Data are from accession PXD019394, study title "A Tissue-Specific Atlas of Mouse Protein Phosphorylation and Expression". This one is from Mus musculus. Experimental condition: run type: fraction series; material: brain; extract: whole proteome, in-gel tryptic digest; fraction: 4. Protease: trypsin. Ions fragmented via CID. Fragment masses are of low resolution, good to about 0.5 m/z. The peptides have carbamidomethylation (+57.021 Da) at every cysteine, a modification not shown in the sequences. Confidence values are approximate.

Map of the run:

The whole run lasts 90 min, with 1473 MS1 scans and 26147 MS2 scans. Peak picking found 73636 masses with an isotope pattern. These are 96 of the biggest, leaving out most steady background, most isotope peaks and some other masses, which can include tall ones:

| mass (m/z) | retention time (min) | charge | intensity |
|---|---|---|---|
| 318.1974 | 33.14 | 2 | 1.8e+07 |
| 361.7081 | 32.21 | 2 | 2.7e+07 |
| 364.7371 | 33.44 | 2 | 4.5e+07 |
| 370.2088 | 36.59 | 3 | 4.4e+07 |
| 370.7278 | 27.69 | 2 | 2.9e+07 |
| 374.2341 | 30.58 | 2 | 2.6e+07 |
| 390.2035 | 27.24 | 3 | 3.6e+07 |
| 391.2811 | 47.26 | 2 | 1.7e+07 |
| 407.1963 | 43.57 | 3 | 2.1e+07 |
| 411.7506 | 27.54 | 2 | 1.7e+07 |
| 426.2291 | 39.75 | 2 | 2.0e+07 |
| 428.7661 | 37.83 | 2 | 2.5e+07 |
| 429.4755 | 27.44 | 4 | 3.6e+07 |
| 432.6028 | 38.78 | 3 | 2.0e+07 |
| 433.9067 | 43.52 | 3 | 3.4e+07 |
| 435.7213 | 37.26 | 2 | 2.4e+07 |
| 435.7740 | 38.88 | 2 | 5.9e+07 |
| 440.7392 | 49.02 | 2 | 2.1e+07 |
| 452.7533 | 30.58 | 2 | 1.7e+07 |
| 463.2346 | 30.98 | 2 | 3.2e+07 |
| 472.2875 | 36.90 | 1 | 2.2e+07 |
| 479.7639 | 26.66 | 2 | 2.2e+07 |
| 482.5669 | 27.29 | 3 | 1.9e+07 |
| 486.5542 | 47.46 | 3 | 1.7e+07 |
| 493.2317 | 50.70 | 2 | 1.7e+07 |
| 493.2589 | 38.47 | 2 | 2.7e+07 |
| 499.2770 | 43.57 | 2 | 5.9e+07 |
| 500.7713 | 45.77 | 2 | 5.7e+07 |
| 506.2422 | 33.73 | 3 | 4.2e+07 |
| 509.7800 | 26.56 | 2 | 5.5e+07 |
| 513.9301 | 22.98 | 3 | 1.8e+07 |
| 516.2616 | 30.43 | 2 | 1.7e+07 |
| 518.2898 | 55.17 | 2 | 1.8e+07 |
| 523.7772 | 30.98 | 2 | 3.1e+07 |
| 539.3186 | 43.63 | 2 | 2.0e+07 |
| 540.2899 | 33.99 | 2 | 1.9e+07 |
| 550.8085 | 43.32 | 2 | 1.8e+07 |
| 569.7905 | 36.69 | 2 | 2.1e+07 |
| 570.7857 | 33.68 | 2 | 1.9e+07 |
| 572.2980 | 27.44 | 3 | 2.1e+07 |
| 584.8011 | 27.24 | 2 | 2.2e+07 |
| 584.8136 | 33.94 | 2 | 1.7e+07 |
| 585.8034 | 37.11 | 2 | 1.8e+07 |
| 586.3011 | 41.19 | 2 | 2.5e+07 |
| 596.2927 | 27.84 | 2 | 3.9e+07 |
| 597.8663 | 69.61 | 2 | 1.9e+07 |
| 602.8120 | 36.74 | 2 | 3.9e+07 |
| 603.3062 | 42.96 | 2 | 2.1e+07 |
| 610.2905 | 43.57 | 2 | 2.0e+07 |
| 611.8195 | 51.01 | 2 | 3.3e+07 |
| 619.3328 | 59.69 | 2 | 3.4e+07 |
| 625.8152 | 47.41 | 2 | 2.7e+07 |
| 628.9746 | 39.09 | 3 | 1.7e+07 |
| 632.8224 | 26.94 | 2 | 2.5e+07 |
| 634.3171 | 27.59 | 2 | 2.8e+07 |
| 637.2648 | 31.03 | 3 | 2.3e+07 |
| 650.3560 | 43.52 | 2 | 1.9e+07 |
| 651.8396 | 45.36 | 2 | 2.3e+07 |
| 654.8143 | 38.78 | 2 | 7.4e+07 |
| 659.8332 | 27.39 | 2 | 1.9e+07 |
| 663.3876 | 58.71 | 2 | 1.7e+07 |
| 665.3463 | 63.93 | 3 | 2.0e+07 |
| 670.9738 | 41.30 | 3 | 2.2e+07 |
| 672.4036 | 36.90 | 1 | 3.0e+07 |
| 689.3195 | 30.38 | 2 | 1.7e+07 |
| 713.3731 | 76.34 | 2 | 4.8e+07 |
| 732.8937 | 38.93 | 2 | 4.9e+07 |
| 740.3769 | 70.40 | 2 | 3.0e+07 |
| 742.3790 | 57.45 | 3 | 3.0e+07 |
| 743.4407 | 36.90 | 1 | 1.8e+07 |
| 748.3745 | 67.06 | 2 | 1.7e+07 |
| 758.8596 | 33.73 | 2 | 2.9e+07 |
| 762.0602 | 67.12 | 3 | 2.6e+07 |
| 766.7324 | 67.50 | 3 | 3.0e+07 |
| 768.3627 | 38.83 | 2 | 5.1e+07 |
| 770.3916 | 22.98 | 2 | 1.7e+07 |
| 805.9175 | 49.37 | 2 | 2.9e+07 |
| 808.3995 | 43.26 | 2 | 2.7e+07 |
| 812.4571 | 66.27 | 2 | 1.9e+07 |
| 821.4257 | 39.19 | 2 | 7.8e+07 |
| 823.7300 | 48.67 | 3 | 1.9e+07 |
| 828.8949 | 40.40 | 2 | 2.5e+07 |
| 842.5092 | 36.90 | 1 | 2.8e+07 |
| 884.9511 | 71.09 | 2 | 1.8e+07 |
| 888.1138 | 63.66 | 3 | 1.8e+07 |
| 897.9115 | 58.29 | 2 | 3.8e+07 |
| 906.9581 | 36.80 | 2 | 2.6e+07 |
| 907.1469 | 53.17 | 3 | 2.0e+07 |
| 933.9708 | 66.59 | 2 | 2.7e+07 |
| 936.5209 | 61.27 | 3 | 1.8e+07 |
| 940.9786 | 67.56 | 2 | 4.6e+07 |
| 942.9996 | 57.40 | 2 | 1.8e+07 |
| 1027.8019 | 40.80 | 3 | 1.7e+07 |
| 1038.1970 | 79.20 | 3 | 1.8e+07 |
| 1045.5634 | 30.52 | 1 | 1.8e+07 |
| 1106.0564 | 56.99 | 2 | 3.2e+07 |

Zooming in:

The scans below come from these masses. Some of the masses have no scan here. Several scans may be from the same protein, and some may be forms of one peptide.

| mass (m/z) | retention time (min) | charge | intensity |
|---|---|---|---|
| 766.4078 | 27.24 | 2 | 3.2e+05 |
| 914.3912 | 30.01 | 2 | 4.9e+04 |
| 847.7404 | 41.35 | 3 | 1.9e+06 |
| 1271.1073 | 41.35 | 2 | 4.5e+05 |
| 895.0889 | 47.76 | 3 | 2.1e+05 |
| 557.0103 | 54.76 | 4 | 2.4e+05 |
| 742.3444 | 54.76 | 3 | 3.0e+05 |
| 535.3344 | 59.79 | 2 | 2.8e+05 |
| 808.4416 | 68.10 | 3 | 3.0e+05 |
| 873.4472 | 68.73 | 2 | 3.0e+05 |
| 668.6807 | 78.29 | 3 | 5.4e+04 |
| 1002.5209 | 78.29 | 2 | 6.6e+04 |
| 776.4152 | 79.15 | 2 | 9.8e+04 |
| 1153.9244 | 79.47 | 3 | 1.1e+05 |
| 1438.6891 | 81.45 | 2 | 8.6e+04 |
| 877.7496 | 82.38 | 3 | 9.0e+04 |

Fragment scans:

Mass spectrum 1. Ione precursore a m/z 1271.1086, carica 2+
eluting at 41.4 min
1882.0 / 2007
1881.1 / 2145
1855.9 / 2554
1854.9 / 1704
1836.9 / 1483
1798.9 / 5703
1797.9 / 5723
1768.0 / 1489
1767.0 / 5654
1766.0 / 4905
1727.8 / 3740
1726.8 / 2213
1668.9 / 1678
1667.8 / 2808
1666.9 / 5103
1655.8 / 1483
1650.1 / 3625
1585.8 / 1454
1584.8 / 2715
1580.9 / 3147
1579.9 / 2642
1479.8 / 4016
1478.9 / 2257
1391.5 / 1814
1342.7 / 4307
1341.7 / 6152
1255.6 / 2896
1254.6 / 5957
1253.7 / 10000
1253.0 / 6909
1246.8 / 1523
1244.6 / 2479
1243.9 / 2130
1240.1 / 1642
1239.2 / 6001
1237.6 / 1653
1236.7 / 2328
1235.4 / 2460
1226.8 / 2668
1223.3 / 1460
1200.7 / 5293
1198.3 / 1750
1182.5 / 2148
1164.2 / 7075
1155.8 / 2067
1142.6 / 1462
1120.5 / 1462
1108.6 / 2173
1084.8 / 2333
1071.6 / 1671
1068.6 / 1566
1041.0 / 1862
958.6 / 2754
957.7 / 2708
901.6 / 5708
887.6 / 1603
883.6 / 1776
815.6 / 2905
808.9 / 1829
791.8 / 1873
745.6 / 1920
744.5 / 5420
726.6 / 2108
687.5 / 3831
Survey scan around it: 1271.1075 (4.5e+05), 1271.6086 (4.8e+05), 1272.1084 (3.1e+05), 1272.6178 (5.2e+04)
Annotation: 687.5 y7 | 744.5 y8 | 815.6 y9 | 957.7 y11 | 1341.7 y15 | 1478.9 y16 | 1579.9 y17 | 1666.9 y18 | 1766.0 y19 | 883.6 y19(2+) | 1881.1 y20 | 1041.0 y22(2+) | 1084.8 y23(2+) | 1200.7 b12 | 1584.8 b16 | 1655.8 b17 | 1726.8 b18 | 1797.9 b19 | 1854.9 b20 | 1198.3 b26(2+) | 1068.6 y12-H2O | 1182.5 b12-H2O | 1836.9 b20-H2O | 1253.7 y14-NH3 or b13-H2O | 745.6 y8 M+1 | 1342.7 y15 M+1 | 1580.9 y17 M+1 | 1585.8 b16 M+1 | 1667.8 y18 M+1 | 1767.0 y19 M+1 | 1798.9 b19 M+1 | 1882.0 y20 M+1
Assignment: SQSASSIDVSTHAPSEAAAGPGSELGK - almost certain
From: Phosphatidylinositide phosphatase SAC2 (Inpp5f, Q8CDA1)

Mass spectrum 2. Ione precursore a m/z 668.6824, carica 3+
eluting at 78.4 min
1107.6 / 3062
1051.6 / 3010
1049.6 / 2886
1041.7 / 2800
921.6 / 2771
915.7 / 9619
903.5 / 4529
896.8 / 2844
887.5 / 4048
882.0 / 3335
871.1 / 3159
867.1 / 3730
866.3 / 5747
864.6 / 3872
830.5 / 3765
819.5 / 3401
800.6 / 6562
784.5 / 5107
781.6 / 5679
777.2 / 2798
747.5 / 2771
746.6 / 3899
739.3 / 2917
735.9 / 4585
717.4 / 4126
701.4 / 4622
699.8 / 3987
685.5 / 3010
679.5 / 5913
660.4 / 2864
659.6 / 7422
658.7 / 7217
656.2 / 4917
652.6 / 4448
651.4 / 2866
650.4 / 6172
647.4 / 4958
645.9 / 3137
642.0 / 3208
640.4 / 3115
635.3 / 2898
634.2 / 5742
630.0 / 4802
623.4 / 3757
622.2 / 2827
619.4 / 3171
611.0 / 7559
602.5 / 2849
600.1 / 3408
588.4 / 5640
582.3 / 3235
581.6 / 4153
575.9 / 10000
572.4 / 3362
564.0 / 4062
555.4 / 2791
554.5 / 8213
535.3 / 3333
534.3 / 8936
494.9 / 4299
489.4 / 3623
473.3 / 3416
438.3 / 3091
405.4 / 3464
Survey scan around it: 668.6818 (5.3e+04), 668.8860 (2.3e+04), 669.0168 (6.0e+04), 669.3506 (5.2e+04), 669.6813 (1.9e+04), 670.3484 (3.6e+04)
Annotation: 405.4 y3 | 534.3 y4 | 647.4 y5 | 746.6 y6 | 717.4 y12(2+) | 903.5 y17(2+) | 572.4 b7 | 887.5 b10 | 630.0 b13(2+) | 679.5 b14(2+) | 735.9 b15(2+) | 800.6 b16(2+) | 866.3 b17(2+) | 915.7 b18(2+) | 535.3 y4 M+1
Assignment: VVSASGAVSEEIEVLEMVR - almost certain
From: Junction-mediating and -regulatory protein (Jmy, Q9QXM1)

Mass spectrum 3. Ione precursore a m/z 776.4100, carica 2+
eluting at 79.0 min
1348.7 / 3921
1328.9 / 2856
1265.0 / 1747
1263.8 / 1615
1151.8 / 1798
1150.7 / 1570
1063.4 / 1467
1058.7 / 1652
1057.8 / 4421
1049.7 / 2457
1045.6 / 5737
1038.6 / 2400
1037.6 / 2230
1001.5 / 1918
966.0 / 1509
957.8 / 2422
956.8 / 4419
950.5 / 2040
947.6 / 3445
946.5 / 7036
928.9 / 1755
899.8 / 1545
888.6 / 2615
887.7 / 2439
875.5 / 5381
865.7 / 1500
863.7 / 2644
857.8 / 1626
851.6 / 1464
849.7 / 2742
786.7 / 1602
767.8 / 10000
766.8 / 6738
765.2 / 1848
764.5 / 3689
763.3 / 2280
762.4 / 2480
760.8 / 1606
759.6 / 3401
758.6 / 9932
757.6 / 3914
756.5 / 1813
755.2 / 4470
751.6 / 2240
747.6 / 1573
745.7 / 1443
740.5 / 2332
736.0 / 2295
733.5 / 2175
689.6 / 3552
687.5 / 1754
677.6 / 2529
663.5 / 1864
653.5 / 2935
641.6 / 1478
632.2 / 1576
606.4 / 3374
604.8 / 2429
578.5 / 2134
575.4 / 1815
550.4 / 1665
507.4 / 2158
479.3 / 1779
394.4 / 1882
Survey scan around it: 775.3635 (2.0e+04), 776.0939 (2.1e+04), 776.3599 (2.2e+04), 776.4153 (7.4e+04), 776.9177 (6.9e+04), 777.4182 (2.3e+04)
Annotation: 575.4 y5 | 689.6 y6 | 875.5 y7 | 946.5 y8 | 1045.6 y9 | 653.5 y11(2+) | 394.4 b3 | 507.4 b4 | 606.4 b5 | 677.6 b6 | 863.7 b7 | 1348.7 b11 | 479.3 a4 | 578.5 a5 | 767.8 precursor-H2O(2+) | 947.6 y8 M+1
Assignment: FVFIVAWNEIEGK - almost certain
From: Junction-mediating and -regulatory protein (Jmy, Q9QXM1)

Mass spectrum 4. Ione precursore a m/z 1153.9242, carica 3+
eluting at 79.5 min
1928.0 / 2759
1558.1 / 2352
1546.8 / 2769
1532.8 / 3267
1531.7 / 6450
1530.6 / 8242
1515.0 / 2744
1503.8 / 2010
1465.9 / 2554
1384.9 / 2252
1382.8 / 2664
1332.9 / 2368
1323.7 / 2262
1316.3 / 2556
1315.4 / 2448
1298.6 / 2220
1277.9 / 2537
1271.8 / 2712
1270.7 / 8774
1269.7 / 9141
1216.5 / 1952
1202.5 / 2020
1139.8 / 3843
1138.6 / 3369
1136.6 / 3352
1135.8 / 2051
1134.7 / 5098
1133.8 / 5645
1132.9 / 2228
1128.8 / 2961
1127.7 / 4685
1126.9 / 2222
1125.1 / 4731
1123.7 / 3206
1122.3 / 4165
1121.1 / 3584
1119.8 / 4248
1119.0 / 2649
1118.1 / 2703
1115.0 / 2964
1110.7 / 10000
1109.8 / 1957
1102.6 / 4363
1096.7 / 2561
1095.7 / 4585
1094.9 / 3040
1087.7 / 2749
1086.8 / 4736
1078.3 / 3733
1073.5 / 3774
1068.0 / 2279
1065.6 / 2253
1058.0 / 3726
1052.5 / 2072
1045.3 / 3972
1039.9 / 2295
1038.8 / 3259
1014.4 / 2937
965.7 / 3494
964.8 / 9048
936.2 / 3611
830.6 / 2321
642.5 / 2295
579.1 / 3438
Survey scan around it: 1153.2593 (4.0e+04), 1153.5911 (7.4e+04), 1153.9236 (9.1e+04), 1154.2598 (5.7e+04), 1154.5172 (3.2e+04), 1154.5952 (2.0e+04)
Annotation: 642.5 y6 | 579.1 y11(2+) | 1269.7 y12 | 1382.8 y13 | 936.2 y17(2+) | 1928.0 y18 | 964.8 y18(2+) | 1014.4 y19(2+) | 1058.0 y20(2+) | 1122.3 y21(2+) | 830.6 b7 | 1102.6 b10 | 1530.6 b14 | 1038.8 b19(2+) | 1094.9 b20(2+) | 1323.7 b24(2+) | 1515.0 b28(2+) | 1558.1 b29(2+) | 1270.7 y12 M+1 | 1531.7 b14 M+1
Assignment: SEEDKQLANSLESVGPIDYILPSCGIIVSAPR at M+2 - about even or SEEDKQLAN[+0.9840]SLESVGPIDYILPSCGIIVSAPR at M+1 - less likely
The extra dalton could be deamidation or an isotope peak.
From: Phosphatidylinositide phosphatase SAC2 (Inpp5f, Q8CDA1)

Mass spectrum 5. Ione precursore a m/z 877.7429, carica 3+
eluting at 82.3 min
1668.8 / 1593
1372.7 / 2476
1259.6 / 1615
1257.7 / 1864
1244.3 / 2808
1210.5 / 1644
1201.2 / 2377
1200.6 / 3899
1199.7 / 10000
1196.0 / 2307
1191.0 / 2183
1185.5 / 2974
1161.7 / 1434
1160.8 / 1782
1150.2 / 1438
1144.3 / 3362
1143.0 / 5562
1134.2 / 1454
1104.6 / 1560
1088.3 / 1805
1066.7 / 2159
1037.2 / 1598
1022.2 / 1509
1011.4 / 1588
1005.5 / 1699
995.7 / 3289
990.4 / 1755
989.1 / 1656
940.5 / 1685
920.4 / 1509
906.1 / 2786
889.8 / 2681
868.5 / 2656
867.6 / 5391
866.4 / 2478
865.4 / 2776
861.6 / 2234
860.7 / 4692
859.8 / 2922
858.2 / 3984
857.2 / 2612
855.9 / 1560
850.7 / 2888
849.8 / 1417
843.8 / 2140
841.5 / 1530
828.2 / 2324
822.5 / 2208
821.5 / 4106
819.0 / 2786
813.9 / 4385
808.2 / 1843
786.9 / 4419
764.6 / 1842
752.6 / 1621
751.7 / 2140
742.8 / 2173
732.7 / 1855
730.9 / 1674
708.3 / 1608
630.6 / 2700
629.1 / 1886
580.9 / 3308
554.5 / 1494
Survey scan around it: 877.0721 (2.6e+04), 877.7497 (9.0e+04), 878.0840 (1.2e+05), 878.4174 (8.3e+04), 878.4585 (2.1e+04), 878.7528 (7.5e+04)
Annotation: 752.6 y6 | 867.6 y7 | 995.7 y8 | 1257.7 y10 | 1372.7 y11 | 906.1 y15(2+) | 1104.6 y18(2+) | 821.5 b6 | 1160.8 b9 | 580.9 b9(2+) | 630.6 b10(2+) | 819.0 b13(2+) | 940.5 b15(2+) | 1022.2 b16(2+) | 1143.0 b18(2+) | 1199.7 b19(2+) | 1134.2 b18-H2O(2+) | 822.5 b6 M+1 | 868.5 y7 M+1 | 1161.7 b9 M+1
Assignment: MYEHLFPELVDDFQDYELISK - highly likely
From: Cytosolic carboxypeptidase 1 (Agtpbp1, Q641K1)

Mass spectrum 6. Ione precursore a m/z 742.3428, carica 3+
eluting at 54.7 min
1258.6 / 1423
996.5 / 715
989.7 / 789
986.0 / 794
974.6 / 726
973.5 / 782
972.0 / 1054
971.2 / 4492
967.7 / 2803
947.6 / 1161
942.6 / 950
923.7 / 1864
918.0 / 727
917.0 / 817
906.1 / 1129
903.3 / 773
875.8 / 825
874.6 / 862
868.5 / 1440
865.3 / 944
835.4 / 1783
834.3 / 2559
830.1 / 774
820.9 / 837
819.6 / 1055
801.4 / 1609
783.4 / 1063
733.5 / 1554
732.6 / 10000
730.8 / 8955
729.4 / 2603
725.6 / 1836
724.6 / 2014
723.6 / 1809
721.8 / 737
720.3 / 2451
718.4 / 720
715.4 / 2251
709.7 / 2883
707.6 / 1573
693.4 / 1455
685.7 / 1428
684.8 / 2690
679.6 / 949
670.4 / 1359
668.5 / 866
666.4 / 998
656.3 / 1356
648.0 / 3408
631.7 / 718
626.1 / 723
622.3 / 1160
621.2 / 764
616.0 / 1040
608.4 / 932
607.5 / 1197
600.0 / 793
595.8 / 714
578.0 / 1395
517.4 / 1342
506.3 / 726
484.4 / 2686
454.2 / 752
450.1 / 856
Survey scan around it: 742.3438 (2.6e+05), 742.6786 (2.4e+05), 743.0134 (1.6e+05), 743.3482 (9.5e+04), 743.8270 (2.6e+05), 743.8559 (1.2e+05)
Annotation: 454.2 y4 | 670.4 y6 | 783.4 y7 | 967.7 y9 | 484.4 y9(2+) | 622.3 y11(2+) | 679.6 y12(2+) | 820.9 y15(2+) | 942.6 y17(2+) | 971.2 y18(2+) | 648.0 y18(3+) | 656.3 b6 | 868.5 b8 | 1258.6 b11 | 721.8 b13(2+)
Assignment: FHGGWALVDCDPSLTDAAHR - almost certain
From: Phosphatidylinositide phosphatase SAC2 (Inpp5f, Q8CDA1)

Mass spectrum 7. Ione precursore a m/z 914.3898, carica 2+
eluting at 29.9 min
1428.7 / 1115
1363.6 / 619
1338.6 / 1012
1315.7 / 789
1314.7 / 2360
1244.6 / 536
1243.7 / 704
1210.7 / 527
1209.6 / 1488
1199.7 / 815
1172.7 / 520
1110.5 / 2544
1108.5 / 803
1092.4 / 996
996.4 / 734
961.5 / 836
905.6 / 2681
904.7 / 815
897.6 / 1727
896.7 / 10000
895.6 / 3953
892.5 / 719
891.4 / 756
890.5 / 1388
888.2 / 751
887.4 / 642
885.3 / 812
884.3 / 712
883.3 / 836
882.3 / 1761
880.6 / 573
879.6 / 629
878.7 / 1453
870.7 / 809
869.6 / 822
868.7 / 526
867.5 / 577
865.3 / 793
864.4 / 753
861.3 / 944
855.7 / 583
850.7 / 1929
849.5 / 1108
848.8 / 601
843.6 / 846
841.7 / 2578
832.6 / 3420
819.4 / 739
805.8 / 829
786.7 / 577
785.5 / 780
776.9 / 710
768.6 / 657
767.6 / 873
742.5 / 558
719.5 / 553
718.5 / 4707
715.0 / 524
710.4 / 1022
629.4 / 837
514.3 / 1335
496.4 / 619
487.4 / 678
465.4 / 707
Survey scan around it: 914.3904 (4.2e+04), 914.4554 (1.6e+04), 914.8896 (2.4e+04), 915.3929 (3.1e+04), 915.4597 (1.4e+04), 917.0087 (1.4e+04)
Annotation: 465.4 y4 | 718.5 y7 | 832.6 y8 | 961.5 y9 | 1108.5 y10 | 1209.6 y11 | 1338.6 y12 | 867.5 b8 | 996.4 b9 | 1110.5 b10 | 1363.6 b13 | 849.5 b8-H2O | 1092.4 b10-H2O | 905.6 precursor-H2O(2+) | 719.5 y7 M+1 | 1210.7 y11 M+1
Assignment: SDSSLETM[+15.9949]ENPGVM[+15.9949]GNK - almost certain
From: Phosphatidylinositide phosphatase SAC2 (Inpp5f, Q8CDA1)

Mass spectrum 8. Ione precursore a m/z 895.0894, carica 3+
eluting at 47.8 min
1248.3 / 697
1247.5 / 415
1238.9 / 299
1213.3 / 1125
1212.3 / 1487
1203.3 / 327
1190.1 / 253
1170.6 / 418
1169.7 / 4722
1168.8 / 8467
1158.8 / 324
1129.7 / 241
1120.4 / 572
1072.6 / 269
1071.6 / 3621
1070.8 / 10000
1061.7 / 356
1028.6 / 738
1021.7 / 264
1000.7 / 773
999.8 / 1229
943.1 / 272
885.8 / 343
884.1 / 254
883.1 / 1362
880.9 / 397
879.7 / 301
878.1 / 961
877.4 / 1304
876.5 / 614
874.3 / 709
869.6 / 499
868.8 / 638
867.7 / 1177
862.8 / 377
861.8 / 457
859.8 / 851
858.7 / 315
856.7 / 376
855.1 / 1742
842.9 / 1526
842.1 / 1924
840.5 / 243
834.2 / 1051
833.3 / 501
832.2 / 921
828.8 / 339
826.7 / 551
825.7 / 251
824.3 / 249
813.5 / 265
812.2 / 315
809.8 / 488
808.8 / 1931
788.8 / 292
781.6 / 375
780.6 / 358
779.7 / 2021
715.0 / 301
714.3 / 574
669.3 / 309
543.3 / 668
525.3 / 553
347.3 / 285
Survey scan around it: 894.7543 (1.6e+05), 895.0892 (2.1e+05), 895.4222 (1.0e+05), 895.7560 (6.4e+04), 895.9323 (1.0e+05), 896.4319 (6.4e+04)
Annotation: 999.8 y9 | 877.4 y15(2+) | 1070.8 y18(2+) | 1168.8 y20(2+) | 779.7 y20(3+) | 1212.3 y21(2+) | 808.8 y21(3+) | 832.2 y22(3+) | 347.3 b4 | 543.3 b6 | 842.1 b15(2+) | 859.8 y23-H2O(3+) | 525.3 b6-H2O | 1000.7 y9 M+1
Assignment: STASPVPCEEQCHSLPTVLQGQEK at M+1 - more likely than not
From: Junction-mediating and -regulatory protein (Jmy, Q9QXM1), if the peptide is right

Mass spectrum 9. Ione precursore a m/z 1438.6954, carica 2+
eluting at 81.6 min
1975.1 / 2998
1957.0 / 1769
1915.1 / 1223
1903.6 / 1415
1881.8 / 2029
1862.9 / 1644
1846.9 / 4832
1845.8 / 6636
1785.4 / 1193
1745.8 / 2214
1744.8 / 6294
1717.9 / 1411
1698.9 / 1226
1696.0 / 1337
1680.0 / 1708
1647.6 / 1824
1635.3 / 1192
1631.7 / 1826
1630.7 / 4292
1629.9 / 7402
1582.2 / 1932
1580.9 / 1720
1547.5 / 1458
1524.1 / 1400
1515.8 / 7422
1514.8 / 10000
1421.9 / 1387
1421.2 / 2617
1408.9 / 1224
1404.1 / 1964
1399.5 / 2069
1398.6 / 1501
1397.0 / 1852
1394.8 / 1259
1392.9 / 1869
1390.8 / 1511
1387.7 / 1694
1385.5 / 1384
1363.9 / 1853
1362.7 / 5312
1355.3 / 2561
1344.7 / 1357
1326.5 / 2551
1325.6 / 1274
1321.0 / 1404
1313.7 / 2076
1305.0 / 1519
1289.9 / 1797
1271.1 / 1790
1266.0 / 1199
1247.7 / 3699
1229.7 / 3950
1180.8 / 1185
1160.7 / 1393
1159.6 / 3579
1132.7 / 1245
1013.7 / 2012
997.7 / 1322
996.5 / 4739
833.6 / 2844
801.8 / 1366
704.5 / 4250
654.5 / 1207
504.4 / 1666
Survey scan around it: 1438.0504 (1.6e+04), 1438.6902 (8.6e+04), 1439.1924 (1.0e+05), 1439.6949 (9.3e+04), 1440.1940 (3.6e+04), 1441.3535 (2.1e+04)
Annotation: 504.4 y4 | 704.5 y6 | 833.6 y7 | 996.5 y8 | 1159.6 y9 | 1514.8 y12 | 1629.9 y13 | 1744.8 y14 | 1845.8 y15 | 1975.1 y16 | 654.5 b6 | 801.8 b7 | 1132.7 b10 | 1247.7 b11 | 1362.7 b12 | 1717.9 b15 | 1013.7 b9-H2O | 1229.7 b11-H2O | 1344.7 b12-H2O | 1862.9 b16-H2O | 1160.7 y9 M+1 | 1515.8 y12 M+1 | 1630.7 y13 M+1 | 1745.8 y14 M+1 | 1846.9 y15 M+1
Assignment: ILSQVLFTETDDPEEYYESLSELR - almost certain
From: Junction-mediating and -regulatory protein (Jmy, Q9QXM1)

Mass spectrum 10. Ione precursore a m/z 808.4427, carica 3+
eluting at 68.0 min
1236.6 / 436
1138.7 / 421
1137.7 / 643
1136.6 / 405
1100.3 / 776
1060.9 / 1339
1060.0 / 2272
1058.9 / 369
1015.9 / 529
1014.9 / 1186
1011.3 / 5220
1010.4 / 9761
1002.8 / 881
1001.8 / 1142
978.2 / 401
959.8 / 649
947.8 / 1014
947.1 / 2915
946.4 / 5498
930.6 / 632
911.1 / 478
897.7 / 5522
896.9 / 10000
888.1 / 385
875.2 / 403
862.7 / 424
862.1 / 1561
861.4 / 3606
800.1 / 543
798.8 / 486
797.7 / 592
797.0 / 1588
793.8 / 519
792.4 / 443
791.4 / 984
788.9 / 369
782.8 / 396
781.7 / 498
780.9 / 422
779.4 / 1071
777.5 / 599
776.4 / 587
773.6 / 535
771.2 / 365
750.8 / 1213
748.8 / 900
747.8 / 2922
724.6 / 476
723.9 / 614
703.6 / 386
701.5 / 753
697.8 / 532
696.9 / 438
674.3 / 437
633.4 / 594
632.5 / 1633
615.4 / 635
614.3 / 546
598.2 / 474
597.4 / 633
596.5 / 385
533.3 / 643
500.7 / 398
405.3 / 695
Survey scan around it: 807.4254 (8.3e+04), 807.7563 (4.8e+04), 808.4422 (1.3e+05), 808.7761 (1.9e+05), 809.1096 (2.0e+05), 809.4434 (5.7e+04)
Annotation: 615.4 y6 | 1136.6 y11 | 696.9 y14(2+) | 747.8 y15(2+) | 861.4 y17(2+) | 896.9 y18(2+) | 946.4 y19(2+) | 1010.4 y20(2+) | 1060.0 y21(2+) | 779.4 y23(3+) | 405.3 b4 | 533.3 b5 | 632.5 b6 | 930.6 b9 | 614.3 b6-H2O | 633.4 b6 M+1
Assignment: SSMVQVANITQAGLTHGINLAVAK - highly likely
From: Phosphatidylinositide phosphatase SAC2 (Inpp5f, Q8CDA1)

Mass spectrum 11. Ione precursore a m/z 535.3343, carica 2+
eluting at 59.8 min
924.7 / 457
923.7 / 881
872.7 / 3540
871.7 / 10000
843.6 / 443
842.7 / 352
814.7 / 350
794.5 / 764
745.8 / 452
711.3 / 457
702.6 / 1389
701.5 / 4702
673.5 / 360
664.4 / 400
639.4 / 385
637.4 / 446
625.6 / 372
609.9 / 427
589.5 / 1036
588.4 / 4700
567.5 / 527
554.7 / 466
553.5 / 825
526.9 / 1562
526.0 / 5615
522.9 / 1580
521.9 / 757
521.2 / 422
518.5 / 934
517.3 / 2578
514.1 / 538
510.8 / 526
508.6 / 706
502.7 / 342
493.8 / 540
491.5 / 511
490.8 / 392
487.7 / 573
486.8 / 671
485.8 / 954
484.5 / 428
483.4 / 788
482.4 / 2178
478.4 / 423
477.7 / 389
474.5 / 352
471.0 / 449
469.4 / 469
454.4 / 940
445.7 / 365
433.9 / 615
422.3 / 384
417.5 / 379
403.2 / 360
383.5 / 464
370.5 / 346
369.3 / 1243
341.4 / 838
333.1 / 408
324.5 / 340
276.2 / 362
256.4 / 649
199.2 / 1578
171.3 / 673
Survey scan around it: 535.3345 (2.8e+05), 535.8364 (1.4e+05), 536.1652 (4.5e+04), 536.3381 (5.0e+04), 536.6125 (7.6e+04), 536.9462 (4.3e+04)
Annotation: 276.2 y2 | 517.3 y4 | 588.4 y5 | 701.5 y6 | 871.7 y8 | 485.8 y9(2+) | 199.2 b2 | 256.4 b3 | 369.3 b4 | 482.4 b5 | 553.5 b6 | 923.7 b9 | 664.4 b7-NH3 | 171.3 a2 | 341.4 a4 | 454.4 a5 | 526.0 precursor-H2O(2+) | 370.5 b4 M+1 | 483.4 b5 M+1 | 589.5 y5 M+1 | 702.6 y6 M+1 | 872.7 y8 M+1 | 924.7 b9 M+1
Assignment: VVGLLAQLEK - almost certain
From: Cytosolic carboxypeptidase 1 (Agtpbp1, Q641K1)

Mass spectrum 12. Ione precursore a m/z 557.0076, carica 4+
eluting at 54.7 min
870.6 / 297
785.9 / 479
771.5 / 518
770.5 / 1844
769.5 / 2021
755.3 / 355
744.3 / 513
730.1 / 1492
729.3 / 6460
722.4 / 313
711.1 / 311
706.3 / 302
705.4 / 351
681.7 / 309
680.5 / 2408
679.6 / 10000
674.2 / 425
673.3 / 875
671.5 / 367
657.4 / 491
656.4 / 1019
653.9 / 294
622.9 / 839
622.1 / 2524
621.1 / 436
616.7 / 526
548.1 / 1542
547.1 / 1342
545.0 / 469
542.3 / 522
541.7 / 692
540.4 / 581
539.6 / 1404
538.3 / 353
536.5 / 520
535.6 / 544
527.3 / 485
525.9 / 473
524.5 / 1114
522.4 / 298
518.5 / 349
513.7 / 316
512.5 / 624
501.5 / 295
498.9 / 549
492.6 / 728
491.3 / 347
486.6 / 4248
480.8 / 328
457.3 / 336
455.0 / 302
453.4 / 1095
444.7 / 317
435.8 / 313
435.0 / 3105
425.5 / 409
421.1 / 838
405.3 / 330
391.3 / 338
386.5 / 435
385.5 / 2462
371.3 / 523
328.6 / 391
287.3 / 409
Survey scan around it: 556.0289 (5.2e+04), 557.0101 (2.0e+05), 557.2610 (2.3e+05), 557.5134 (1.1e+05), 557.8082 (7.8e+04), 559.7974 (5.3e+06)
Same neutral mass as scan 6, in a different charge state and at about the same time. Recurring here: that scan's b6, y11(2+) and y12(2+).
Annotation: 870.6 y8 | 622.1 y11(2+) | 679.6 y12(2+) | 453.4 y12(3+) | 729.3 y13(2+) | 486.6 y13(3+) | 656.4 b6 | 385.5 b7(2+) | 435.0 b8(2+) | 769.5 b7 or b14-H2O(2+) | 657.4 b6 M+1
Assignment: FHGGWALVDCDPSLTDAAHR - more likely than not
From: Phosphatidylinositide phosphatase SAC2 (Inpp5f, Q8CDA1), if the peptide is right

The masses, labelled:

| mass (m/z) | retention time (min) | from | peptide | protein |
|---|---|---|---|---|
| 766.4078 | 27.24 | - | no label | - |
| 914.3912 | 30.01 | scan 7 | SDSSLETM[+15.9949]ENPGVM[+15.9949]GNK | Inpp5f |
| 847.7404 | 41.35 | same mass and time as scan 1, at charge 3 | SQSASSIDVSTHAPSEAAAGPGSELGK | Inpp5f |
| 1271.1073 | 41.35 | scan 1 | SQSASSIDVSTHAPSEAAAGPGSELGK | Inpp5f |
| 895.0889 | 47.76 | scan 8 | STASPVPCEEQCHSLPTVLQGQEK at M+1 (uncertain) | Jmy, if the peptide is right |
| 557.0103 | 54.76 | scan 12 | FHGGWALVDCDPSLTDAAHR (uncertain) | Inpp5f, if the peptide is right |
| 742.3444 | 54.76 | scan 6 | FHGGWALVDCDPSLTDAAHR | Inpp5f |
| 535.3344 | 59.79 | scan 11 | VVGLLAQLEK | Agtpbp1 |
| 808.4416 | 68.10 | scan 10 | SSMVQVANITQAGLTHGINLAVAK | Inpp5f |
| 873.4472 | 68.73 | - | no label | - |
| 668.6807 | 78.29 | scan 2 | VVSASGAVSEEIEVLEMVR | Jmy |
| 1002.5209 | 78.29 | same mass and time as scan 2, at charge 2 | VVSASGAVSEEIEVLEMVR | Jmy |
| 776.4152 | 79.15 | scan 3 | FVFIVAWNEIEGK | Jmy |
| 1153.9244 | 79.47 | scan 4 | SEEDKQLANSLESVGPIDYILPSCGIIVSAPR at M+2 (uncertain) | Inpp5f |
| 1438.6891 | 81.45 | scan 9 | ILSQVLFTETDDPEEYYESLSELR | Jmy |
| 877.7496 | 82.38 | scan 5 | MYEHLFPELVDDFQDYELISK | Agtpbp1 |

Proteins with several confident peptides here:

- Scans 1, 4, 6, 7 and 10: 5 peptides of Phosphatidylinositide phosphatase SAC2 (Inpp5f, Q8CDA1). These scans cover residues 617-636, 827-843, 870-901, 906-932 and 1076-1099 of its 1132 residues. Scan 12 may belong here too.
- Scans 2, 3 and 9: 3 peptides of Junction-mediating and -regulatory protein (Jmy, Q9QXM1). These scans cover residues 29-41, 173-191 and 295-318 of its 983 residues. Scan 8 may belong here too.
- Scans 5 and 11: 2 peptides of Cytosolic carboxypeptidase 1 (Agtpbp1, Q641K1). These scans cover residues 18-27 and 421-441 of its 1218 residues.